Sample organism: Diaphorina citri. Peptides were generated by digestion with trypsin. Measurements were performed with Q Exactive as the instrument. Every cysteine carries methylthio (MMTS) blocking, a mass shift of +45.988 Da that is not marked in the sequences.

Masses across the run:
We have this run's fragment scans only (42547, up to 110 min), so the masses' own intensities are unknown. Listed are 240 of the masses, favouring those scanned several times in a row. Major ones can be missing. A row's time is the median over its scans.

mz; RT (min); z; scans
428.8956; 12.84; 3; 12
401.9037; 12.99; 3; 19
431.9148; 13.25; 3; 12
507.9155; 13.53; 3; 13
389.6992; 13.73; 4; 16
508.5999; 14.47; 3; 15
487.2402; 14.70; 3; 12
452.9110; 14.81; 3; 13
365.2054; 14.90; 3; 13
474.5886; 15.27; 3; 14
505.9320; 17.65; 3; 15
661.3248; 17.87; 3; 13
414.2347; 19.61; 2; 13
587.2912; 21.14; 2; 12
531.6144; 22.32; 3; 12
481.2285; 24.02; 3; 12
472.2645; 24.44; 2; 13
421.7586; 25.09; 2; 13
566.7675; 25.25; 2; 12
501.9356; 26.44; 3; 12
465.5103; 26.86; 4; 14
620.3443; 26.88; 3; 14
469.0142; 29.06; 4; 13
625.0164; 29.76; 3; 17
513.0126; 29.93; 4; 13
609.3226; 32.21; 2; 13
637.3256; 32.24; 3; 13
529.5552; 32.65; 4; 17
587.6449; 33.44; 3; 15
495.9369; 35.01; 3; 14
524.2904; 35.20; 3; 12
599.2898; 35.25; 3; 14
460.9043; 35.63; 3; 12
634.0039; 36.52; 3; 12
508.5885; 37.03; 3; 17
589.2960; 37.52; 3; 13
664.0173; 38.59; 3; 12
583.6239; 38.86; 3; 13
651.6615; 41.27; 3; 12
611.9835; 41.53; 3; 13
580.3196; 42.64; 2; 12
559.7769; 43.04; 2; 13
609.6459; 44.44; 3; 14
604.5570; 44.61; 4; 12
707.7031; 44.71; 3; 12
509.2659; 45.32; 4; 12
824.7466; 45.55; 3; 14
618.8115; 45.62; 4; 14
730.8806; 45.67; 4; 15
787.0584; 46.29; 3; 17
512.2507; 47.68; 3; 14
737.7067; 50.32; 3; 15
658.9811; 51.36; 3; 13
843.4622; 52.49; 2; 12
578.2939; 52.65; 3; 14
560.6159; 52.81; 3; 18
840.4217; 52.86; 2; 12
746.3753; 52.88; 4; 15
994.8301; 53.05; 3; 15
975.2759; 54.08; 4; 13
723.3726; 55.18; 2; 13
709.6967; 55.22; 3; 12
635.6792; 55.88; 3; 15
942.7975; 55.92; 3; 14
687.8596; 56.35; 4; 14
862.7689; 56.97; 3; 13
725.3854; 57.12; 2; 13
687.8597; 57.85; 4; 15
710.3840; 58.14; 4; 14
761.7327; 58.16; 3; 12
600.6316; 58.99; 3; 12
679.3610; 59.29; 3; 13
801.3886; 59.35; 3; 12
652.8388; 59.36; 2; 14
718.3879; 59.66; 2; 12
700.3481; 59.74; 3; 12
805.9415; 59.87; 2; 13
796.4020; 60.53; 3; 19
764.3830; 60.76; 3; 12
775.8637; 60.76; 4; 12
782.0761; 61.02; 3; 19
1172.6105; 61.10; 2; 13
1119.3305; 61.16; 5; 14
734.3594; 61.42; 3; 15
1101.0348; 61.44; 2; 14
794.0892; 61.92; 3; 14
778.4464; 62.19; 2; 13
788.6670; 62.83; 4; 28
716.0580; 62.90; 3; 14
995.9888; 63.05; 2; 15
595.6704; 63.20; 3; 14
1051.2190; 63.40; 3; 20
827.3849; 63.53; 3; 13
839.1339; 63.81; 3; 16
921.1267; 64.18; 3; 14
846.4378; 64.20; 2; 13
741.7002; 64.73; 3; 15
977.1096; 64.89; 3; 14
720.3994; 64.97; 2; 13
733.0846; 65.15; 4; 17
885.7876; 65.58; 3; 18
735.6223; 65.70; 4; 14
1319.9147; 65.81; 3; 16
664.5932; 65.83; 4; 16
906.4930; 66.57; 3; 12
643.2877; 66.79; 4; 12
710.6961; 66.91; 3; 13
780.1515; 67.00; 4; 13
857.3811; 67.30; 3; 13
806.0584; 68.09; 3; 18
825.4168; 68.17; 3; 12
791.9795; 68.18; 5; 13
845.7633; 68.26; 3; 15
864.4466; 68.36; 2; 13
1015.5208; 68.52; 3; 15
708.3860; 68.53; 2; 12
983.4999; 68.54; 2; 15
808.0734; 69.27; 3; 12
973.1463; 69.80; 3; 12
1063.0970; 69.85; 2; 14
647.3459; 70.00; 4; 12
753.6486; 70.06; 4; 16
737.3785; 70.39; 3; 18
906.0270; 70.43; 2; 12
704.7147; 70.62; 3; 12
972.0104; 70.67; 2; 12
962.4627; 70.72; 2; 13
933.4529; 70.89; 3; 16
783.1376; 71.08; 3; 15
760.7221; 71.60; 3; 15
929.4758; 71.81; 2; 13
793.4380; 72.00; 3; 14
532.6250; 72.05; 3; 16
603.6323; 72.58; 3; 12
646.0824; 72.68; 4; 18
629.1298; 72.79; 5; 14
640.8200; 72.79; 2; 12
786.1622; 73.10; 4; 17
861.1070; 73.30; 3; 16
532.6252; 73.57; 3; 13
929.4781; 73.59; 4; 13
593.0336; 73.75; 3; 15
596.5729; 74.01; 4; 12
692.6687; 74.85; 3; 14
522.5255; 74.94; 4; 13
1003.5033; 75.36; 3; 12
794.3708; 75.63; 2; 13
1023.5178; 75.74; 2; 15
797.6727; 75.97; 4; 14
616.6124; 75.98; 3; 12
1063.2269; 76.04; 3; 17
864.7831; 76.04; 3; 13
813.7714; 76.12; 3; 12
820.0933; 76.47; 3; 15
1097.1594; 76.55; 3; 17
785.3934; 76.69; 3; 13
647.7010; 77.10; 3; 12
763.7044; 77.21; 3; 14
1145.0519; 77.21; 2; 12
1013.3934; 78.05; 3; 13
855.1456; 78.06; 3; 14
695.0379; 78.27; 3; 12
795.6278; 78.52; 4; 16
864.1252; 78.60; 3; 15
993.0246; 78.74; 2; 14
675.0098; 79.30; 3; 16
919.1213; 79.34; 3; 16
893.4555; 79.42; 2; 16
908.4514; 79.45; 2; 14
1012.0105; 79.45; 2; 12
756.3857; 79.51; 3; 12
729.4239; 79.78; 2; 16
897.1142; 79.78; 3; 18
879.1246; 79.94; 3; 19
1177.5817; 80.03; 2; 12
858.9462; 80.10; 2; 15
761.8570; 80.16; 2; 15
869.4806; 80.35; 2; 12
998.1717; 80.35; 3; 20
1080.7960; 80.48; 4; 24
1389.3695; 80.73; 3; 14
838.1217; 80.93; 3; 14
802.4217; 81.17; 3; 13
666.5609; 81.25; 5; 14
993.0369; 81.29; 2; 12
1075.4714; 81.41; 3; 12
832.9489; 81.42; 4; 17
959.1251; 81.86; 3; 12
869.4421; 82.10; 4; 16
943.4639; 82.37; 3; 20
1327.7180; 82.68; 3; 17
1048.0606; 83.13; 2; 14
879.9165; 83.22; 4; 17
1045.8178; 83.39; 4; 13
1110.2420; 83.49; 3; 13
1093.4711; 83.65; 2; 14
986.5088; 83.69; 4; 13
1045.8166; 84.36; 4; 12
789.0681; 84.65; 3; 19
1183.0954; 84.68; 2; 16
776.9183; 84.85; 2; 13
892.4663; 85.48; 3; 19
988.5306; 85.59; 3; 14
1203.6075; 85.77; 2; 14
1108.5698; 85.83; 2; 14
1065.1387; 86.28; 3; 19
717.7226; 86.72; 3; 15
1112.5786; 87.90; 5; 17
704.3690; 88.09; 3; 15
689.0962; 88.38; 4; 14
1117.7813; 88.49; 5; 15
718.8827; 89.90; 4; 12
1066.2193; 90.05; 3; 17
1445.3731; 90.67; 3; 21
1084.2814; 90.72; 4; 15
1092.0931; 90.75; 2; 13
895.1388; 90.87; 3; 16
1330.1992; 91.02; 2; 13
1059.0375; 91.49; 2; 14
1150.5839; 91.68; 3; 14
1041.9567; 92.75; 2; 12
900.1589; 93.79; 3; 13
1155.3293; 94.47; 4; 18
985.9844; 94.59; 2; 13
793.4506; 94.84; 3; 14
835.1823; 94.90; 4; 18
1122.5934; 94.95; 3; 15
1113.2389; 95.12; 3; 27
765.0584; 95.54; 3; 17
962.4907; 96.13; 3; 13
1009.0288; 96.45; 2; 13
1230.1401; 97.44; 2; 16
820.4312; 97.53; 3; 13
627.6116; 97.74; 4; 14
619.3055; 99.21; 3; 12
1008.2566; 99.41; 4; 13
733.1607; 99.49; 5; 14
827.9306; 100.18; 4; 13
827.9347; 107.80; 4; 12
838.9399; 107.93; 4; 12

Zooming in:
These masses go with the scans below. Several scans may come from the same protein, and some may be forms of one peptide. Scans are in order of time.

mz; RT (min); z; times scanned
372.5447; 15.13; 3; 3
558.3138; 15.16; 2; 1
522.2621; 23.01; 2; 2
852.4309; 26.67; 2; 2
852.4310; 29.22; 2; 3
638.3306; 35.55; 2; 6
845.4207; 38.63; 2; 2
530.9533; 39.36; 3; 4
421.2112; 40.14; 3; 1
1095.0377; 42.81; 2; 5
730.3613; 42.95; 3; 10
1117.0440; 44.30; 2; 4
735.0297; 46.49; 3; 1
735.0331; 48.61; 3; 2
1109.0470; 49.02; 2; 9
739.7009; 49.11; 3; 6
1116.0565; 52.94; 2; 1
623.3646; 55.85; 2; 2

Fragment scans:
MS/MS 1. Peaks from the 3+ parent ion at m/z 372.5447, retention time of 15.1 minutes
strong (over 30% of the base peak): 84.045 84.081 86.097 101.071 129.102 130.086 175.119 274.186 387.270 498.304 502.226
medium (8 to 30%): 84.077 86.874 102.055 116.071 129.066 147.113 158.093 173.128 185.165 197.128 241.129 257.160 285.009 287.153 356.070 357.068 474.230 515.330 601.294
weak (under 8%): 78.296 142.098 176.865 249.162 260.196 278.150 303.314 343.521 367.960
Candidate: TRDEVQIVR 99%
Protein: Probable pyruvate dehydrogenase E1 component subunit alpha, mitochondrial (LOC103511856, A0A3Q0IYK2)
Peaks accounted for: {"y(1)": 175.119, "y(2)": 274.186, "y(3)": 387.270, "y(4)": 515.330, "b(4)": 502.226, "b(5)": 601.294, "y(1)-NH3": 158.093, "y(2)-NH3": 257.160, "y(4)-NH3": 498.304, "b(2)-NH3": 241.129, "a(4)": 474.230, "E-H2O immonium": 84.045, "L/I immonium": 86.097, "Q immonium": 101.071, "E immonium": 102.055}

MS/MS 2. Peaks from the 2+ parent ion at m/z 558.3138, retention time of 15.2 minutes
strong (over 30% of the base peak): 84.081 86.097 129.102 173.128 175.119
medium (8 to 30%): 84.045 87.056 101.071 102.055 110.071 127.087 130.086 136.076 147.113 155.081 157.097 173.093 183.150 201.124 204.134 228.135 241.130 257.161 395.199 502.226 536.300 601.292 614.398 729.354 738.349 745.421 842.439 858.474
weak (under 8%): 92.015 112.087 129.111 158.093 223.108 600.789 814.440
The same neutral mass as scan 1, at another charge and at about the same time. Shared peaks include scan 1's b(4), b(5) and y(1).
Candidate: TRDEVQIVR 99%
Protein: Probable pyruvate dehydrogenase E1 component subunit alpha, mitochondrial (LOC103511856, A0A3Q0IYK2)
Peaks accounted for: {"y(1)": 175.119, "y(5)": 614.398, "y(7)": 858.474, "b(4)": 502.226, "b(5)": 601.292, "b(6)": 729.354, "b(7)": 842.439, "y(1)-NH3": 158.093, "y(2)-NH3": 257.161, "b(2)-NH3": 241.130, "a(7)": 814.440, "E-H2O immonium": 84.045, "L/I immonium": 86.097, "Q immonium": 101.071, "E immonium": 102.055, "R-NH3 immonium": 112.087}

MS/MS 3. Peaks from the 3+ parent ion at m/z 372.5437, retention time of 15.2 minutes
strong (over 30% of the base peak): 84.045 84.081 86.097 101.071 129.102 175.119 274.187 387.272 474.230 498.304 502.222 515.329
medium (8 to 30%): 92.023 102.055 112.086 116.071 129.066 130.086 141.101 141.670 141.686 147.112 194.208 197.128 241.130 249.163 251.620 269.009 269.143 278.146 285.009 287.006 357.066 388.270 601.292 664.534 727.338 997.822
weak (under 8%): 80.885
Same precursor as scan 1 and at about the same time. Recurring here: that scan's b(4), b(5), y(1), y(2), y(3) and y(4).
Candidate: TRDEVQIVR 99%
Protein: Probable pyruvate dehydrogenase E1 component subunit alpha, mitochondrial (LOC103511856, A0A3Q0IYK2)
Peaks accounted for: {"y(1)": 175.119, "y(2)": 274.187, "y(3)": 387.272, "y(4)": 515.329, "b(4)": 502.222, "b(4)(2+)": 251.620, "b(5)": 601.292, "y(4)-NH3": 498.304, "b(2)-NH3": 241.130, "a(4)": 474.230, "E-H2O immonium": 84.045, "L/I immonium": 86.097, "Q immonium": 101.071, "E immonium": 102.055, "R-NH3 immonium": 112.086}

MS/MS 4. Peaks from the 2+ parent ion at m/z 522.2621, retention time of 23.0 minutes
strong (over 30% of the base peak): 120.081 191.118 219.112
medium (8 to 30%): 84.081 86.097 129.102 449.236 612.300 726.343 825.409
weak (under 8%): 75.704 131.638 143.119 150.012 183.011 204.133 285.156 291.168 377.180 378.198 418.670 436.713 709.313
Candidate: FAVNYASSGK 99%
Protein: Probable pyruvate dehydrogenase E1 component subunit alpha, mitochondrial (LOC103511856, A0A3Q0IYK2)
Peaks accounted for: {"y(2)": 204.133, "y(3)": 291.168, "y(4)": 378.198, "y(5)": 449.236, "y(6)": 612.300, "y(7)": 726.343, "y(8)": 825.409, "b(2)": 219.112, "y(1)-H2O": 129.102, "y(7)-NH3": 709.313, "a(2)": 191.118, "AVN internal": 285.156, "VNY internal": 377.180, "K-NH3 immonium": 84.081, "F immonium": 120.081}

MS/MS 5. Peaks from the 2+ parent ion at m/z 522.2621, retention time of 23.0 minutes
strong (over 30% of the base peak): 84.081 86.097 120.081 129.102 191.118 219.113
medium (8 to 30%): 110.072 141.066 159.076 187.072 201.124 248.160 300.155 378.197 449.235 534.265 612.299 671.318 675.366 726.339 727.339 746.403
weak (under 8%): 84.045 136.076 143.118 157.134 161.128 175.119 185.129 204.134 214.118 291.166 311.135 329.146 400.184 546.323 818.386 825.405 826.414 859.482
The same precursor as scan 4 and at about the same time. Recurring here: that scan's b(2), y(2), y(3), y(4), y(5), y(6), y(7) and y(8).
Candidate: FAVNYASSGK 99%
Protein: Probable pyruvate dehydrogenase E1 component subunit alpha, mitochondrial (LOC103511856, A0A3Q0IYK2)
Peaks accounted for: {"y(2)": 204.134, "y(3)": 291.166, "y(4)": 378.197, "y(5)": 449.235, "y(6)": 612.299, "y(7)": 726.339, "y(8)": 825.405, "b(2)": 219.113, "y(1)-H2O": 129.102, "a(2)": 191.118, "K-NH3 immonium": 84.081, "F immonium": 120.081, "Y immonium": 136.076}

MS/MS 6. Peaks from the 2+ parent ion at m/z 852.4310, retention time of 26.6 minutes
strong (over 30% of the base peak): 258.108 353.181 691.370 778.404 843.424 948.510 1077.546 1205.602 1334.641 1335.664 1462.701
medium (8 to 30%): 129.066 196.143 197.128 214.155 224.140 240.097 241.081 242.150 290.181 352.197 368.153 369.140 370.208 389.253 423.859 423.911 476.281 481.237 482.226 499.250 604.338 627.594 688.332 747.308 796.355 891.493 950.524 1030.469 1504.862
Candidate: QLQEQEGLSSQSVTR[+14.0157] 90%
Protein: Paramyosin, long form (LOC103508718, A0A3Q0IRX6)
Peaks accounted for: {"y(2)": 290.181, "y(3)": 389.253, "y(4)": 476.281, "y(5)": 604.338, "y(6)": 691.370, "y(7)": 778.404, "y(8)": 891.493, "y(9)": 948.510, "y(10)": 1077.546, "y(11)": 1205.602, "y(12)": 1334.641, "y(13)": 1462.701, "b(2)": 242.150, "b(3)": 370.208, "b(4)": 499.250, "b(2)-H2O": 224.140, "b(3)-H2O": 352.197, "b(3)-NH3": 353.181, "b(4)-H2O": 481.237, "b(4)-NH3": 482.226, "b(7)-NH3": 796.355, "a(2)": 214.155, "precursor-H2O(2+)": 843.424, "QE-H2O internal": 240.097, "QE internal": 258.108}

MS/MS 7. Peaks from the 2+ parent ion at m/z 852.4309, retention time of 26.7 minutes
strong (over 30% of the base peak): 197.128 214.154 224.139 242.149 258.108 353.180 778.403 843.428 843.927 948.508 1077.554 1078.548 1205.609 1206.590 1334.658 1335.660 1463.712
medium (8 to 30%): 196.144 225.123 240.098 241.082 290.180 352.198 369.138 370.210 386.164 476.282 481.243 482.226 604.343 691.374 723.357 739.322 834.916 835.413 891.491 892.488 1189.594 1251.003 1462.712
Same precursor as scan 6 and at about the same time. Shared peaks include that scan's y(6), y(7), y(8), y(9), y(10), y(11), y(12) and y(13).
Candidate: QLQEQEGLSSQSVTR[+14.0157] 85%
Protein: Paramyosin, long form (LOC103508718, A0A3Q0IRX6)
Peaks accounted for: {"y(2)": 290.180, "y(4)": 476.282, "y(5)": 604.343, "y(6)": 691.374, "y(7)": 778.403, "y(8)": 891.491, "y(9)": 948.508, "y(10)": 1077.554, "y(11)": 1205.609, "y(12)": 1334.658, "y(13)": 1462.712, "b(2)": 242.149, "b(3)": 370.210, "y(13)-NH3(2+)": 723.357, "b(2)-H2O": 224.139, "b(2)-NH3": 225.123, "b(3)-H2O": 352.198, "b(3)-NH3": 353.180, "b(4)-H2O": 481.243, "b(4)-NH3": 482.226, "b(6)-NH3": 739.322, "a(2)": 214.154, "precursor-H2O(2+)": 843.428, "precursor-NH3(2+)": 843.927, "QE-H2O internal": 240.098, "QE internal": 258.108, "QEQ internal": 386.164, "y(8) 13C": 892.488, "y(12) 13C": 1335.660}

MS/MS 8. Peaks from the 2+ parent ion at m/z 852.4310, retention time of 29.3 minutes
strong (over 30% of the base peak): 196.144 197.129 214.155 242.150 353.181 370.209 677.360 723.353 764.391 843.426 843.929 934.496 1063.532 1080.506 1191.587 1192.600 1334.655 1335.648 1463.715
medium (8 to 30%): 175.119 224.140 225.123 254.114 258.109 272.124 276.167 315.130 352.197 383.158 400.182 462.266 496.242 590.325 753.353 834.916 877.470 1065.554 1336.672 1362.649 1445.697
Same precursor as scan 6, but 3 min later. A modification may sit on another residue here, which would move the fragments between the two sites. The peaks in common include that scan's b(2), b(3) and y(12).
Candidate: QLQE[+14.0157]QEGLSSQSVTR 90%
Protein: Paramyosin, long form (LOC103508718, A0A3Q0IRX6)
Peaks accounted for: {"y(1)": 175.119, "y(2)": 276.167, "y(4)": 462.266, "y(5)": 590.325, "y(6)": 677.360, "y(7)": 764.391, "y(8)": 877.470, "y(9)": 934.496, "y(10)": 1063.532, "y(11)": 1191.587, "y(12)": 1334.655, "b(2)": 242.150, "b(3)": 370.209, "y(13)-NH3": 1445.697, "y(13)-NH3(2+)": 723.353, "b(2)-H2O": 224.140, "b(2)-NH3": 225.123, "b(3)-H2O": 352.197, "b(3)-NH3": 353.181, "b(4)-NH3": 496.242, "a(2)": 214.155, "precursor-H2O(2+)": 843.426, "QE[+14.0157]-H2O internal": 254.114, "QE internal": 258.109, "QE[+14.0157] internal": 272.124, "QEG internal": 315.130, "QE[+14.0157]Q internal": 400.182, "y(12) 13C": 1335.648}

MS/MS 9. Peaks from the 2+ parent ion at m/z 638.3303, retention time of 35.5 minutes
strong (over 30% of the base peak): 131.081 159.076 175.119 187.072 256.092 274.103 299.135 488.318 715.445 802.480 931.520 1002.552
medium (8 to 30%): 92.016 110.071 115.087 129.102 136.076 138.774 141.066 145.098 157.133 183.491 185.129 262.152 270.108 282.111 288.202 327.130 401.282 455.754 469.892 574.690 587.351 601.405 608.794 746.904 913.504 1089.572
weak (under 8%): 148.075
Candidate: ADSAESNLSLIR 99%
Protein: Paramyosin, long form (LOC103508718, A0A3Q0IRX6)
Peaks accounted for: {"y(1)": 175.119, "y(2)": 288.202, "y(3)": 401.282, "y(4)": 488.318, "y(5)": 601.405, "y(6)": 715.445, "y(7)": 802.480, "y(8)": 931.520, "y(9)": 1002.552, "y(10)": 1089.572, "b(2)": 187.072, "b(3)": 274.103, "y(8)-H2O": 913.504, "b(3)-H2O": 256.092, "b(4)-H2O": 327.130, "a(2)": 159.076}

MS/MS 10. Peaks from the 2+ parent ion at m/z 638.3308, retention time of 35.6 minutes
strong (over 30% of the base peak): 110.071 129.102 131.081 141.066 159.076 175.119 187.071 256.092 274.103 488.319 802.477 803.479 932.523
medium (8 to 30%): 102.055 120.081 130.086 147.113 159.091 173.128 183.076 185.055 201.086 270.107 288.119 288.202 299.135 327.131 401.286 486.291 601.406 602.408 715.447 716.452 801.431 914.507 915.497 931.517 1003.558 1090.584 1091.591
Same precursor as scan 9 and at about the same time. The peaks in common include scan 9's y(1), y(2), y(3), y(4), y(5), y(6), y(7) and y(8).
Candidate: ADSAESNLSLIR 99%
Protein: Paramyosin, long form (LOC103508718, A0A3Q0IRX6)
Peaks accounted for: {"y(1)": 175.119, "y(2)": 288.202, "y(3)": 401.286, "y(4)": 488.319, "y(5)": 601.406, "y(6)": 715.447, "y(7)": 802.477, "y(8)": 931.517, "b(2)": 187.071, "b(3)": 274.103, "b(3)-H2O": 256.092, "b(4)-H2O": 327.131, "a(2)": 159.076, "AE-H2O internal": 183.076, "AE internal": 201.086, "SAE-H2O internal": 270.107, "SAE internal": 288.119, "E immonium": 102.055}

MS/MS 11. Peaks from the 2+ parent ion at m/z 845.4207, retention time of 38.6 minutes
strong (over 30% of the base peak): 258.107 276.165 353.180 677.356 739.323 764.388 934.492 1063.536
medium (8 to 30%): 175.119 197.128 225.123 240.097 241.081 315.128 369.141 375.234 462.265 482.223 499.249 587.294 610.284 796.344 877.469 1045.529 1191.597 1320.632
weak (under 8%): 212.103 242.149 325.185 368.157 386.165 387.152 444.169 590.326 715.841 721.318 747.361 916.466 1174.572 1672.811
Compared with scan 7, this peptide measures about 14.02 Da lighter. Recurring here: scan 7's b(2). Shifted by that mass: scan 7's y(2) to 276.165, y(4) to 462.265, y(5) to 590.326, y(6) to 677.356, y(7) to 764.388.
Candidate: QLQEQEGLSSQSVTR 99%
Protein: Paramyosin, long form (LOC103508718, A0A3Q0IRX6)
Peaks accounted for: {"y(1)": 175.119, "y(2)": 276.165, "y(3)": 375.234, "y(4)": 462.265, "y(5)": 590.326, "y(6)": 677.356, "y(7)": 764.388, "y(8)": 877.469, "y(9)": 934.492, "y(10)": 1063.536, "y(11)": 1191.597, "y(12)": 1320.632, "b(2)": 242.149, "b(4)": 499.249, "y(7)-NH3": 747.361, "y(10)-H2O": 1045.529, "y(11)-NH3": 1174.572, "y(11)-H2O(2+)": 587.294, "y(13)-H2O(2+)": 715.841, "b(2)-NH3": 225.123, "b(3)-NH3": 353.180, "b(4)-NH3": 482.223, "b(5)-NH3": 610.284, "b(6)-NH3": 739.323, "b(7)-NH3": 796.344, "QE-H2O internal": 240.097, "QE internal": 258.107, "QEG internal": 315.128, "QEQ-H2O internal": 368.157, "EQE-H2O internal": 369.141, "QEQ internal": 386.165, "EQE internal": 387.152, "EQEG internal": 444.169}

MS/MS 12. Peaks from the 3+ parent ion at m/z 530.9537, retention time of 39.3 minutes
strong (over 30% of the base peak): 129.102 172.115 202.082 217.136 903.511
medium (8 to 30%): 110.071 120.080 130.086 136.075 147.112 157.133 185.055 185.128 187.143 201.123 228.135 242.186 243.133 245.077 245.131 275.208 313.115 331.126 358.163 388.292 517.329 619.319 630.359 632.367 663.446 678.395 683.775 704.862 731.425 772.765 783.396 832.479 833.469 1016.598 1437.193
Candidate: MLNSELATVDELKK 99%
Protein: Probable pyruvate dehydrogenase E1 component subunit alpha, mitochondrial (LOC103511856, A0A3Q0IYK2)
Peaks accounted for: {"y(1)": 147.112, "y(2)": 275.208, "y(3)": 388.292, "y(4)": 517.329, "y(5)": 632.367, "y(6)": 731.425, "y(7)": 832.479, "y(8)": 903.511, "y(9)": 1016.598, "b(2)": 245.131, "y(1)-H2O": 129.102, "y(1)-NH3": 130.086, "a(2)": 217.136, "LA-CO internal": 157.133, "LA internal": 185.128, "TV internal": 201.123, "NS internal": 202.082, "LN internal": 228.135, "LK internal": 242.186, "EL internal": 243.133, "DE internal": 245.077, "NSE-H2O internal": 313.115, "NSE internal": 331.126, "DEL internal": 358.163}

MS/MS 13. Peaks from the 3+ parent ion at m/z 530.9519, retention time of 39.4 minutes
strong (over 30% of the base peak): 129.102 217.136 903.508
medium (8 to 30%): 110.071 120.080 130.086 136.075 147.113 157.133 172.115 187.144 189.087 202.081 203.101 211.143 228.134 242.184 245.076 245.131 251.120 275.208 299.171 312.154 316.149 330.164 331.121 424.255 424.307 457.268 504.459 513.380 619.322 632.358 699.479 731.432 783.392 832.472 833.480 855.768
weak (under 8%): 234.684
The same precursor as scan 12 and at about the same time. The peaks in common include scan 12's b(2), y(1), y(2), y(5), y(6), y(7) and y(8).
Candidate: MLNSELATVDELKK 99%
Protein: Probable pyruvate dehydrogenase E1 component subunit alpha, mitochondrial (LOC103511856, A0A3Q0IYK2)
Peaks accounted for: {"y(1)": 147.113, "y(2)": 275.208, "y(5)": 632.358, "y(6)": 731.432, "y(7)": 832.472, "y(8)": 903.508, "b(2)": 245.131, "y(1)-H2O": 129.102, "y(1)-NH3": 130.086, "a(2)": 217.136, "SEL-H2O internal": 312.154, "TVD internal": 316.149, "SEL internal": 330.164, "y(7) 13C": 833.480}

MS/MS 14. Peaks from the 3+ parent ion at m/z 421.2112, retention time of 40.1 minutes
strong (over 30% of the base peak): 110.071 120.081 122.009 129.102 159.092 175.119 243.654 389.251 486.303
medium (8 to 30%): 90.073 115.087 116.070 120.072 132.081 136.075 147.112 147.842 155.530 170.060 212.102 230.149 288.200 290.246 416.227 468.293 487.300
Candidate: TKWPNCPTIR 99%
Protein: Cathepsin B (A0A0A7DNS5)
Peaks accounted for: {"y(1)": 175.119, "y(2)": 288.200, "y(3)": 389.251, "y(4)": 486.303, "y(4)(2+)": 243.654, "b(2)": 230.149, "b(3)": 416.227, "y(4)-H2O": 468.293, "PN internal": 212.102, "W immonium": 159.092}

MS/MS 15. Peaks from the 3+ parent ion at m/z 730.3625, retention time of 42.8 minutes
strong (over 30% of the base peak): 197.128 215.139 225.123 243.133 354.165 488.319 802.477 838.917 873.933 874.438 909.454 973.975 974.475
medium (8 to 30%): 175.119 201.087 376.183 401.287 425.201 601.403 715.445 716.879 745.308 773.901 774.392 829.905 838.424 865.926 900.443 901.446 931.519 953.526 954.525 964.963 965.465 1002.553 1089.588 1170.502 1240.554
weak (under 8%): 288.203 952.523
Compared with scan 10, this peptide measures about 913.42 Da heavier. Recurring here: that scan's y(1), y(2), y(3), y(4), y(5), y(6), y(7) and y(8).
Candidate: ELEAAEDRADSAESNLSLIR 99%
Protein: Paramyosin, long form (LOC103508718, A0A3Q0IRX6)
Peaks accounted for: {"y(1)": 175.119, "y(2)": 288.203, "y(3)": 401.287, "y(4)": 488.319, "y(5)": 601.403, "y(6)": 715.445, "y(7)": 802.477, "y(8)": 931.519, "y(9)": 1002.553, "y(10)": 1089.588, "y(14)(2+)": 773.901, "y(16)(2+)": 873.933, "y(17)(2+)": 909.454, "y(18)(2+)": 973.975, "b(2)": 243.133, "y(15)-NH3(2+)": 829.905, "y(17)-H2O(2+)": 900.443, "y(18)-H2O(2+)": 964.963, "y(18)-NH3(2+)": 965.465, "b(2)-H2O": 225.123, "b(3)-H2O": 354.165, "b(4)-H2O": 425.201, "b(12)-H2O": 1240.554, "a(2)": 215.139, "EA internal": 201.087, "y(16)(2+) 13C": 874.438, "y(18)(2+) 13C": 974.475}

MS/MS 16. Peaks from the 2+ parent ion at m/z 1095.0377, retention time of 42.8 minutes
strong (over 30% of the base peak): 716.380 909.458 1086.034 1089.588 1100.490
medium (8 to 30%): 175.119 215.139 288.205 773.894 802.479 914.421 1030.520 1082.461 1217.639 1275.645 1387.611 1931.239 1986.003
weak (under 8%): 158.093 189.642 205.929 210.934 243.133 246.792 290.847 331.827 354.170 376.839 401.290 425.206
The same neutral mass as scan 15, at another charge and at about the same time. Recurring here: that scan's b(2), y(1), y(2), y(3), y(7), y(10), y(14)(2+) and y(17)(2+).
Candidate: ELEAAEDRADSAESNLSLIR 99%
Protein: Paramyosin, long form (LOC103508718, A0A3Q0IRX6)
Peaks accounted for: {"y(1)": 175.119, "y(2)": 288.205, "y(3)": 401.290, "y(7)": 802.479, "y(10)": 1089.588, "y(12)": 1275.645, "y(13)(2+)": 716.380, "y(14)(2+)": 773.894, "y(17)(2+)": 909.458, "y(19)(2+)": 1030.520, "b(2)": 243.133, "b(8)": 914.421, "b(10)": 1100.490, "b(13)": 1387.611, "y(1)-NH3": 158.093, "b(3)-H2O": 354.170, "b(4)-H2O": 425.206, "b(10)-H2O": 1082.461, "a(2)": 215.139, "precursor-H2O(2+)": 1086.034}

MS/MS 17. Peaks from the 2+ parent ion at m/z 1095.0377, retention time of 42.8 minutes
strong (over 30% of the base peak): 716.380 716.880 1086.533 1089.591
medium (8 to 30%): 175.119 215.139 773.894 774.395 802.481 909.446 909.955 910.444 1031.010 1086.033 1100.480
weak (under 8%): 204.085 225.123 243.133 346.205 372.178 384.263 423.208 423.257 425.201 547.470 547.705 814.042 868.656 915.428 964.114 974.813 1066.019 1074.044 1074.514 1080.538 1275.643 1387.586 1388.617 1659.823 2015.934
Same precursor as scan 16 and at about the same time. Recurring here: that scan's b(13), y(1), y(7), y(10), y(12), y(13)(2+), y(14)(2+) and y(17)(2+).
Candidate: ELEAAEDRADSAESNLSLIR 90%
Protein: Paramyosin, long form (LOC103508718, A0A3Q0IRX6)
Peaks accounted for: {"y(1)": 175.119, "y(7)": 802.481, "y(10)": 1089.591, "y(12)": 1275.643, "y(13)(2+)": 716.380, "y(14)(2+)": 773.894, "y(17)(2+)": 909.446, "b(2)": 243.133, "b(3)": 372.178, "b(10)": 1100.480, "b(13)": 1387.586, "y(3)-NH3": 384.263, "b(2)-H2O": 225.123, "b(4)-H2O": 425.201, "a(2)": 215.139, "precursor-H2O(2+)": 1086.033, "precursor-NH3(2+)": 1086.533, "y(13)(2+) 13C": 716.880, "y(14)(2+) 13C": 774.395, "y(17)(2+) 13C": 909.955}

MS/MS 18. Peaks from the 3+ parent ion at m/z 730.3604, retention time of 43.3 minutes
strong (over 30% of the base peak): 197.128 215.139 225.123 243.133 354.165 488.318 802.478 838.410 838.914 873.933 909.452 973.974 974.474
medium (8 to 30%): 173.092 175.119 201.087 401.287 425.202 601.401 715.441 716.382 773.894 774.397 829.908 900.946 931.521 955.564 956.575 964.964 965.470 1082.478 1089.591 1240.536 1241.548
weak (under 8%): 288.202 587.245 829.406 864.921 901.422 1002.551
The same neutral mass as scan 16, at another charge. Shared peaks include scan 16's y(1), y(2), y(3), y(7), y(10), y(13)(2+), y(14)(2+) and y(17)(2+).
Candidate: ELEAAEDRADSAESNLSLIR 99%
Protein: Paramyosin, long form (LOC103508718, A0A3Q0IRX6)
Peaks accounted for: {"y(1)": 175.119, "y(2)": 288.202, "y(3)": 401.287, "y(4)": 488.318, "y(5)": 601.401, "y(6)": 715.441, "y(7)": 802.478, "y(8)": 931.521, "y(9)": 1002.551, "y(10)": 1089.591, "y(13)(2+)": 716.382, "y(14)(2+)": 773.894, "y(15)(2+)": 838.410, "y(16)(2+)": 873.933, "y(17)(2+)": 909.452, "y(18)(2+)": 973.974, "b(2)": 243.133, "y(15)-H2O(2+)": 829.406, "y(15)-NH3(2+)": 829.908, "y(16)-H2O(2+)": 864.921, "y(17)-NH3(2+)": 900.946, "y(18)-H2O(2+)": 964.964, "y(18)-NH3(2+)": 965.470, "b(2)-H2O": 225.123, "b(3)-H2O": 354.165, "b(4)-H2O": 425.202, "b(10)-H2O": 1082.478, "b(12)-H2O": 1240.536, "a(2)": 215.139, "EA-CO internal": 173.092, "EA internal": 201.087, "y(14)(2+) 13C": 774.397, "y(15)(2+) 13C": 838.914, "y(18)(2+) 13C": 974.474, "b(12)-H2O 13C": 1241.548}

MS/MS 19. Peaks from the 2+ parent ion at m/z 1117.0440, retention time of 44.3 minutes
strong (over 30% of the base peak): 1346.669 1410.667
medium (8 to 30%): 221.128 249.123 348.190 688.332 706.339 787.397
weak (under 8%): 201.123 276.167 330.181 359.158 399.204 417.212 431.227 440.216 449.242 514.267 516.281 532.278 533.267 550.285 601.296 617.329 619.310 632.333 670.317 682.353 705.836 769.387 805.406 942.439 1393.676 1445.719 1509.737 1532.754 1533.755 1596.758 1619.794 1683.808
Candidate: TFVTTSSVPGSQVYM[+15.9949]VQETR 99%
Protein: Paramyosin, long form (LOC103508718, A0A3Q0IRX6)
Peaks accounted for: {"y(2)": 276.167, "y(4)": 533.267, "y(5)": 632.333, "y(7)": 942.439, "y(12)": 1410.667, "y(12)(2+)": 705.836, "y(13)": 1509.737, "y(14)": 1596.758, "y(15)": 1683.808, "b(2)": 249.123, "b(3)": 348.190, "b(4)": 449.242, "b(5)": 550.285, "y(12)-CH4SO": 1346.669, "y(15)-CH4SO": 1619.794, "b(3)-H2O": 330.181, "b(4)-H2O": 431.227, "b(5)-H2O": 532.278, "b(6)-H2O": 619.310, "b(7)-H2O": 706.339, "b(8)-H2O": 805.406, "a(2)": 221.128, "VT internal": 201.123, "QET internal": 359.158}

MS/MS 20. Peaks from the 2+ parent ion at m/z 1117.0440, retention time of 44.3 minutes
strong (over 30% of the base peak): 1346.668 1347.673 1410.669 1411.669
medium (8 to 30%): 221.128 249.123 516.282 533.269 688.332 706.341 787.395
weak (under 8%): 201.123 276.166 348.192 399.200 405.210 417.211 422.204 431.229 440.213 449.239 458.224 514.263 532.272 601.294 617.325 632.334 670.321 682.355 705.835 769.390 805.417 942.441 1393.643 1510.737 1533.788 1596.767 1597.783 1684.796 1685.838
Same precursor as scan 19 and at about the same time. Recurring here: scan 19's b(4), y(2), y(4), y(5), y(7), y(12), y(12)(2+) and y(14).
Candidate: TFVTTSSVPGSQVYM[+15.9949]VQETR 99%
Protein: Paramyosin, long form (LOC103508718, A0A3Q0IRX6)
Peaks accounted for: {"y(2)": 276.166, "y(3)": 405.210, "y(4)": 533.269, "y(5)": 632.334, "y(7)": 942.441, "y(12)": 1410.669, "y(12)(2+)": 705.835, "y(14)": 1596.767, "b(2)": 249.123, "b(3)": 348.192, "b(4)": 449.239, "y(12)-CH4SO": 1346.668, "y(12)-NH3": 1393.643, "b(4)-H2O": 431.229, "b(5)-H2O": 532.272, "b(7)-H2O": 706.341, "b(8)-H2O": 805.417, "a(2)": 221.128, "VQET internal": 458.224, "y(12)-CH4SO 13C": 1347.673, "y(12) 13C": 1411.669, "y(14) 13C": 1597.783}

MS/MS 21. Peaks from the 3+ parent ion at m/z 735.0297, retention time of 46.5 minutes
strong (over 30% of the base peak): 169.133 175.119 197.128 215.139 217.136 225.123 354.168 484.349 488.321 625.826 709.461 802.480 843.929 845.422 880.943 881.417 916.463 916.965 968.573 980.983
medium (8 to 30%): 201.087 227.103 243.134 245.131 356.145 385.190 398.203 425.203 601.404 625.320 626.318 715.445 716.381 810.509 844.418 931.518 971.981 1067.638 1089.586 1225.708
Against scan 15, this peptide measures about 14.00 Da heavier. The peaks in common include scan 15's b(2), y(1), y(4), y(5), y(6), y(7), y(8) and y(10). Shifted by that mass, divided by the ion's charge: scan 15's y(16)(2+) to 880.943, y(17)(2+) to 916.463, y(18)(2+) to 980.983.
Candidate: ELEAAE[+14.0157]DRADSAESNLSLIR 60%; ELEAAED[+14.0157]RADSAESNLSLIR 25%
The fragments leave the site open.
Protein: Paramyosin, long form (LOC103508718, A0A3Q0IRX6)
Peaks accounted for (top candidate): {"y(1)": 175.119, "y(4)": 488.321, "y(5)": 601.404, "y(6)": 715.445, "y(7)": 802.480, "y(8)": 931.518, "y(10)": 1089.586, "y(13)(2+)": 716.381, "y(15)(2+)": 845.422, "y(16)(2+)": 880.943, "y(17)(2+)": 916.463, "y(18)(2+)": 980.983, "b(2)": 243.134, "y(18)-H2O(2+)": 971.981, "b(2)-H2O": 225.123, "b(3)-H2O": 354.168, "b(4)-H2O": 425.203, "a(2)": 215.139, "EA internal": 201.087, "y(17)(2+) 13C": 916.965}

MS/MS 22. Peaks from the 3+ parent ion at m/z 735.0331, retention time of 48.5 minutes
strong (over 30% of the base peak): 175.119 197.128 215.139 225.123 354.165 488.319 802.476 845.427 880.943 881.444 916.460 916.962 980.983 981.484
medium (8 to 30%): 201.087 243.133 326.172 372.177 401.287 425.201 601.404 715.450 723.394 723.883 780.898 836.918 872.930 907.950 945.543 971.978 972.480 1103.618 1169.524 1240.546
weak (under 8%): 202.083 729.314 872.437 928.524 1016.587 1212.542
Relative to scan 15, the neutral mass is about 14.01 Da heavier. Recurring here: that scan's b(2), y(1), y(3), y(4), y(5), y(6) and y(7). Shifted by that mass, divided by the ion's charge: that scan's y(8) to 945.543, y(9) to 1016.587, y(10) to 1103.618, y(14)(2+) to 780.898, y(16)(2+) to 880.943.
Candidate: ELEAAEDRADSAE[+14.0157]SNLSLIR 90%
Protein: Paramyosin, long form (LOC103508718, A0A3Q0IRX6)
Peaks accounted for: {"y(1)": 175.119, "y(3)": 401.287, "y(4)": 488.319, "y(5)": 601.404, "y(6)": 715.450, "y(7)": 802.476, "y(8)": 945.543, "y(9)": 1016.587, "y(10)": 1103.618, "y(13)(2+)": 723.394, "y(14)(2+)": 780.898, "y(15)(2+)": 845.427, "y(16)(2+)": 880.943, "y(17)(2+)": 916.460, "y(18)(2+)": 980.983, "b(2)": 243.133, "b(3)": 372.177, "y(8)-NH3": 928.524, "y(15)-NH3(2+)": 836.918, "y(16)-NH3(2+)": 872.437, "y(17)-NH3(2+)": 907.950, "y(18)-H2O(2+)": 971.978, "y(18)-NH3(2+)": 972.480, "b(2)-H2O": 225.123, "b(3)-H2O": 354.165, "b(4)-H2O": 425.201, "b(11)-H2O": 1169.524, "b(12)-H2O": 1240.546, "a(2)": 215.139, "EA internal": 201.087, "SN internal": 202.083, "y(16)(2+) 13C": 881.444, "y(17)(2+) 13C": 916.962, "y(18)(2+) 13C": 981.484}

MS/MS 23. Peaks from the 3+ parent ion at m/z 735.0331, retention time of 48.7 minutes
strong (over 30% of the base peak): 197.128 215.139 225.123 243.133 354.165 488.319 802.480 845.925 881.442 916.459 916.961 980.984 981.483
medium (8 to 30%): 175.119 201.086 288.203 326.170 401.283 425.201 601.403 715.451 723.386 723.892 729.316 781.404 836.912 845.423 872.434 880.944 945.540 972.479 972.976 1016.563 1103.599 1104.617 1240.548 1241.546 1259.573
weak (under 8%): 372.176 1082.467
Same precursor as scan 22 and at about the same time. Shared peaks include that scan's y(7), y(8), y(10), y(13)(2+), y(15)(2+), y(16)(2+), y(17)(2+) and y(18)(2+).
Candidate: ELEAAEDRADSAE[+14.0157]SNLSLIR 90%
Protein: Paramyosin, long form (LOC103508718, A0A3Q0IRX6)
Peaks accounted for: {"y(1)": 175.119, "y(2)": 288.203, "y(3)": 401.283, "y(4)": 488.319, "y(5)": 601.403, "y(6)": 715.451, "y(7)": 802.480, "y(8)": 945.540, "y(9)": 1016.563, "y(10)": 1103.599, "y(13)(2+)": 723.386, "y(15)(2+)": 845.423, "y(16)(2+)": 880.944, "y(17)(2+)": 916.459, "y(18)(2+)": 980.984, "b(2)": 243.133, "b(3)": 372.176, "y(15)-NH3(2+)": 836.912, "y(16)-NH3(2+)": 872.434, "y(18)-NH3(2+)": 972.479, "b(2)-H2O": 225.123, "b(3)-H2O": 354.165, "b(4)-H2O": 425.201, "b(10)-H2O": 1082.467, "b(12)-H2O": 1240.548, "b(12)-NH3": 1241.546, "a(2)": 215.139, "EA internal": 201.086, "y(13)(2+) 13C": 723.892, "y(17)(2+) 13C": 916.961, "y(18)-NH3(2+) 13C": 972.976, "y(18)(2+) 13C": 981.483}

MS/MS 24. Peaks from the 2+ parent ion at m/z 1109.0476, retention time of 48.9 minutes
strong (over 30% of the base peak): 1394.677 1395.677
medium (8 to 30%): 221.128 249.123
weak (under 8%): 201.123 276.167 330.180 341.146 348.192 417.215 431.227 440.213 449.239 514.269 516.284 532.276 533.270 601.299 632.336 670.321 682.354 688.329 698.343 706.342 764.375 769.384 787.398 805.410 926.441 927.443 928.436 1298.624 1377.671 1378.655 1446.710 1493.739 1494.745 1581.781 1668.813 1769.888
Compared with scan 19, the neutral mass is about 15.99 Da lighter. Shared peaks include that scan's b(2), b(3), b(4), y(2), y(4) and y(5). Shifted by that mass: scan 19's y(7) to 926.441, y(12) to 1394.677, y(13) to 1493.739.
Candidate: TFVTTSSVPGSQVYMVQETR 90%
Protein: Paramyosin, long form (LOC103508718, A0A3Q0IRX6)
Peaks accounted for: {"y(2)": 276.167, "y(4)": 533.270, "y(5)": 632.336, "y(7)": 926.441, "y(12)": 1394.677, "y(13)": 1493.739, "b(2)": 249.123, "b(3)": 348.192, "b(4)": 449.239, "b(3)-H2O": 330.180, "b(4)-H2O": 431.227, "b(5)-H2O": 532.276, "b(7)-H2O": 706.342, "b(8)-H2O": 805.410, "a(2)": 221.128, "y(7) 13C": 927.443}

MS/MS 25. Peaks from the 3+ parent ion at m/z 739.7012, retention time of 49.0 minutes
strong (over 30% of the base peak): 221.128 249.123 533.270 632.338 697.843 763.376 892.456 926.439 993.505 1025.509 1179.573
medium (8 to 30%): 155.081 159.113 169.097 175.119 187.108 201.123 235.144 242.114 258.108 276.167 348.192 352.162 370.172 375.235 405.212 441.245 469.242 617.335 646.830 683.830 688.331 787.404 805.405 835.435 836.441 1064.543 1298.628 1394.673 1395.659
Same neutral mass as scan 24, at another charge and at about the same time. The peaks in common include scan 24's b(2), b(3), y(2), y(4), y(5), y(7) and y(12).
Candidate: TFVTTSSVPGSQVYMVQETR 99%
Protein: Paramyosin, long form (LOC103508718, A0A3Q0IRX6)
Peaks accounted for: {"y(1)": 175.119, "y(2)": 276.167, "y(3)": 405.212, "y(4)": 533.270, "y(5)": 632.338, "y(6)": 763.376, "y(7)": 926.439, "y(8)": 1025.509, "y(12)": 1394.673, "y(12)(2+)": 697.843, "b(2)": 249.123, "b(3)": 348.192, "b(8)-H2O": 805.405, "a(2)": 221.128, "PG internal": 155.081, "SV-CO internal": 159.113, "SV-H2O internal": 169.097, "SV internal": 187.108, "VT internal": 201.123, "PGS internal": 242.114, "QE internal": 258.108, "PGSQ internal": 370.172, "PGSQV internal": 469.242}

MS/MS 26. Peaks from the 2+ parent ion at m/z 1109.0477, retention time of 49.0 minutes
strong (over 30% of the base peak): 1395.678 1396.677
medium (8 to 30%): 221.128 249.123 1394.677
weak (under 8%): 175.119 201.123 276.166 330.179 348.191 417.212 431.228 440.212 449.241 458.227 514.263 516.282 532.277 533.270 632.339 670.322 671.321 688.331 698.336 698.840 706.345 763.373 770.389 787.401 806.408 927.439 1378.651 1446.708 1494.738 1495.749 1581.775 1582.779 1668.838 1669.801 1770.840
The same precursor as scan 24 and at about the same time. Recurring here: that scan's b(2), b(3), b(4), y(2), y(4), y(5) and y(12).
Candidate: TFVTTSSVPGSQVYMVQETR 90%
Protein: Paramyosin, long form (LOC103508718, A0A3Q0IRX6)
Peaks accounted for: {"y(1)": 175.119, "y(2)": 276.166, "y(4)": 533.270, "y(5)": 632.339, "y(6)": 763.373, "y(12)": 1394.677, "b(2)": 249.123, "b(3)": 348.191, "b(4)": 449.241, "b(3)-H2O": 330.179, "b(4)-H2O": 431.228, "b(5)-H2O": 532.277, "b(7)-H2O": 706.345, "a(2)": 221.128, "VQET internal": 458.227}

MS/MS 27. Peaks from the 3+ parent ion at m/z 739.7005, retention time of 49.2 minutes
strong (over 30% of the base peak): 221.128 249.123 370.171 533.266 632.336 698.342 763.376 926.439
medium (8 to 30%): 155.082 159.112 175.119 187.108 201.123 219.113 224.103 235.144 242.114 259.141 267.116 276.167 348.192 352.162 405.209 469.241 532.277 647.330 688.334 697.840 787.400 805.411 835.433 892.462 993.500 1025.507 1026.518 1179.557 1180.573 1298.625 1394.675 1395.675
The same neutral mass as scan 24, in a different charge state and at about the same time. The peaks in common include that scan's b(2), b(3), y(2), y(4), y(5), y(7) and y(12).
Candidate: TFVTTSSVPGSQVYMVQETR 99%
Protein: Paramyosin, long form (LOC103508718, A0A3Q0IRX6)
Peaks accounted for: {"y(1)": 175.119, "y(2)": 276.167, "y(3)": 405.209, "y(4)": 533.266, "y(5)": 632.336, "y(6)": 763.376, "y(7)": 926.439, "y(8)": 1025.507, "y(12)": 1394.675, "y(12)(2+)": 697.840, "b(2)": 249.123, "b(3)": 348.192, "y(2)-NH3": 259.141, "b(5)-H2O": 532.277, "b(8)-H2O": 805.411, "a(2)": 221.128, "PG internal": 155.082, "SV-CO internal": 159.112, "SV internal": 187.108, "VT internal": 201.123, "PGS-H2O internal": 224.103, "PGS internal": 242.114, "PGSQ internal": 370.171, "PGSQV internal": 469.241, "y(12)(2+) 13C": 698.342, "y(8) 13C": 1026.518, "y(12) 13C": 1395.675}

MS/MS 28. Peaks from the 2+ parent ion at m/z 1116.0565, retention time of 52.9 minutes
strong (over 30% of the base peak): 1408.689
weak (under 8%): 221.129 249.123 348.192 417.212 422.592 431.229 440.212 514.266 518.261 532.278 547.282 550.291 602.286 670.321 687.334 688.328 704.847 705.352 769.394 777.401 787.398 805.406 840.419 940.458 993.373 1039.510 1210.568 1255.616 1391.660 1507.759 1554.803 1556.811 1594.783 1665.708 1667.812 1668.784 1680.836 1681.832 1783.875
Against scan 25, this peptide measures about 14.02 Da heavier. The peaks in common include scan 25's b(2) and b(3). Shifted by that mass: scan 25's y(4) to 547.282, y(6) to 777.401, y(7) to 940.458, y(8) to 1039.510, y(12) to 1408.689.
Candidate: TFVTTSSVPGSQVYMVQE[+14.0157]TR 85%
Protein: Paramyosin, long form (LOC103508718, A0A3Q0IRX6)
Peaks accounted for: {"y(4)": 547.282, "y(6)": 777.401, "y(7)": 940.458, "y(8)": 1039.510, "y(12)": 1408.689, "y(12)(2+)": 704.847, "y(13)": 1507.759, "y(14)": 1594.783, "y(15)": 1681.832, "b(2)": 249.123, "b(3)": 348.192, "b(5)": 550.291, "y(12)-NH3": 1391.660, "b(4)-H2O": 431.229, "b(5)-H2O": 532.278, "b(8)-H2O": 805.406, "b(16)-NH3": 1667.812, "a(2)": 221.129, "y(12)(2+) 13C": 705.352}

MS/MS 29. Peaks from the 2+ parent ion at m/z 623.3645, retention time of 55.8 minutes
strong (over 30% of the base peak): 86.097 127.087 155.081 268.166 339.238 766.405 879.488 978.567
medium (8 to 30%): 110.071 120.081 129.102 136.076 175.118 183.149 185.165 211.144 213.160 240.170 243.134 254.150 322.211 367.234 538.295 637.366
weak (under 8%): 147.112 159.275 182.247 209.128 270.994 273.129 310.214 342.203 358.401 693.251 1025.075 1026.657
Candidate: GPLVLEVVTYR 99%
Protein: Probable pyruvate dehydrogenase E1 component subunit alpha, mitochondrial (LOC103511856, A0A3Q0IYK2)
Peaks accounted for: {"y(1)": 175.118, "y(4)": 538.295, "y(5)": 637.366, "y(6)": 766.405, "y(7)": 879.488, "y(8)": 978.567, "b(2)": 155.081, "b(3)": 268.166, "b(4)": 367.234, "a(2)": 127.087, "a(3)": 240.170, "a(4)": 339.238, "PL-CO internal": 183.149, "LV-CO internal": 185.165, "PL internal": 211.144, "LV internal": 213.160, "LE internal": 243.134, "PLV internal": 310.214, "VLE internal": 342.203, "L/I immonium": 86.097, "Y immonium": 136.076}

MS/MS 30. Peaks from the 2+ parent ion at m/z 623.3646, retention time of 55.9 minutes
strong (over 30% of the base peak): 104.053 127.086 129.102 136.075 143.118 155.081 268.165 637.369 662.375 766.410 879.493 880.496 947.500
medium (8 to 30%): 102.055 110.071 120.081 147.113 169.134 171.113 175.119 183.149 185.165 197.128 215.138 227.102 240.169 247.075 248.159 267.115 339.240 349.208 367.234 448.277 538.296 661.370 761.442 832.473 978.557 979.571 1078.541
The same precursor as scan 29 and at about the same time. The peaks in common include that scan's b(3), b(4), y(1), y(4), y(5), y(6), y(7) and y(8).
Candidate: GPLVLEVVTYR 99%
Protein: Probable pyruvate dehydrogenase E1 component subunit alpha, mitochondrial (LOC103511856, A0A3Q0IYK2)
Peaks accounted for: {"y(1)": 175.119, "y(4)": 538.296, "y(5)": 637.369, "y(6)": 766.410, "y(7)": 879.493, "y(8)": 978.557, "b(2)": 155.081, "b(3)": 268.165, "b(4)": 367.234, "a(2)": 127.086, "a(3)": 240.169, "a(4)": 339.240, "E immonium": 102.055, "Y immonium": 136.075}

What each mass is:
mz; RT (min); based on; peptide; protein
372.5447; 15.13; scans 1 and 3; TRDEVQIVR; Probable pyruvate dehydrogenase E1 component subunit alpha, mitochondrial (A0A3Q0IYK2)
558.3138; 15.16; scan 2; TRDEVQIVR; Probable pyruvate dehydrogenase E1 component subunit alpha, mitochondrial (A0A3Q0IYK2)
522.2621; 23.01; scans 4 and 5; FAVNYASSGK; Probable pyruvate dehydrogenase E1 component subunit alpha, mitochondrial (A0A3Q0IYK2)
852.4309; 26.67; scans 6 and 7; QLQEQEGLSSQSVTR[+14.0157]; Paramyosin, long form (A0A3Q0IRX6)
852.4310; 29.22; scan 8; QLQE[+14.0157]QEGLSSQSVTR; Paramyosin, long form (A0A3Q0IRX6)
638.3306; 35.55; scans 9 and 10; ADSAESNLSLIR; Paramyosin, long form (A0A3Q0IRX6)
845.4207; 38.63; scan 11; QLQEQEGLSSQSVTR; Paramyosin, long form (A0A3Q0IRX6)
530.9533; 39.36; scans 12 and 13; MLNSELATVDELKK; Probable pyruvate dehydrogenase E1 component subunit alpha, mitochondrial (A0A3Q0IYK2)
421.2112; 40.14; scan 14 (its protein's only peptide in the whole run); TKWPNCPTIR; Cathepsin B (A0A0A7DNS5) (rests on one peptide)
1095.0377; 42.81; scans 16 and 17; ELEAAEDRADSAESNLSLIR; Paramyosin, long form (A0A3Q0IRX6)
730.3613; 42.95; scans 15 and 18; ELEAAEDRADSAESNLSLIR; Paramyosin, long form (A0A3Q0IRX6)
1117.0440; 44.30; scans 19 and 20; TFVTTSSVPGSQVYM[+15.9949]VQETR; Paramyosin, long form (A0A3Q0IRX6)
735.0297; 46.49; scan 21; ELEAAE[+14.0157]DRADSAESNLSLIR (site uncertain); Paramyosin, long form (A0A3Q0IRX6)
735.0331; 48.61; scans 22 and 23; ELEAAEDRADSAE[+14.0157]SNLSLIR; Paramyosin, long form (A0A3Q0IRX6)
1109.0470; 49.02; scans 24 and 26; TFVTTSSVPGSQVYMVQETR; Paramyosin, long form (A0A3Q0IRX6)
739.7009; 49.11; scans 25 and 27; TFVTTSSVPGSQVYMVQETR; Paramyosin, long form (A0A3Q0IRX6)
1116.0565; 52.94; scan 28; TFVTTSSVPGSQVYMVQE[+14.0157]TR; Paramyosin, long form (A0A3Q0IRX6)
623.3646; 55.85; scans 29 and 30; GPLVLEVVTYR; Probable pyruvate dehydrogenase E1 component subunit alpha, mitochondrial (A0A3Q0IYK2)

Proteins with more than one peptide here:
- Scans 1, 2, 3, 4, 5, 12, 13, 29 and 30: 4 peptides of Probable pyruvate dehydrogenase E1 component subunit alpha, mitochondrial (LOC103511856, A0A3Q0IYK2). These scans cover residues 126-146, 161-169 and 182-195 of its 215 residues.
- Scans 6, 7, 8, 9, 10, 11, 15, 16, 17, 18, 19, 20, 21, 22, 23, 24, 25, 26, 27 and 28: 4 peptides of Paramyosin, long form (LOC103508718, A0A3Q0IRX6). These scans cover residues 1281-1295, 1302-1321 and 1326-1345 of its 1349 residues.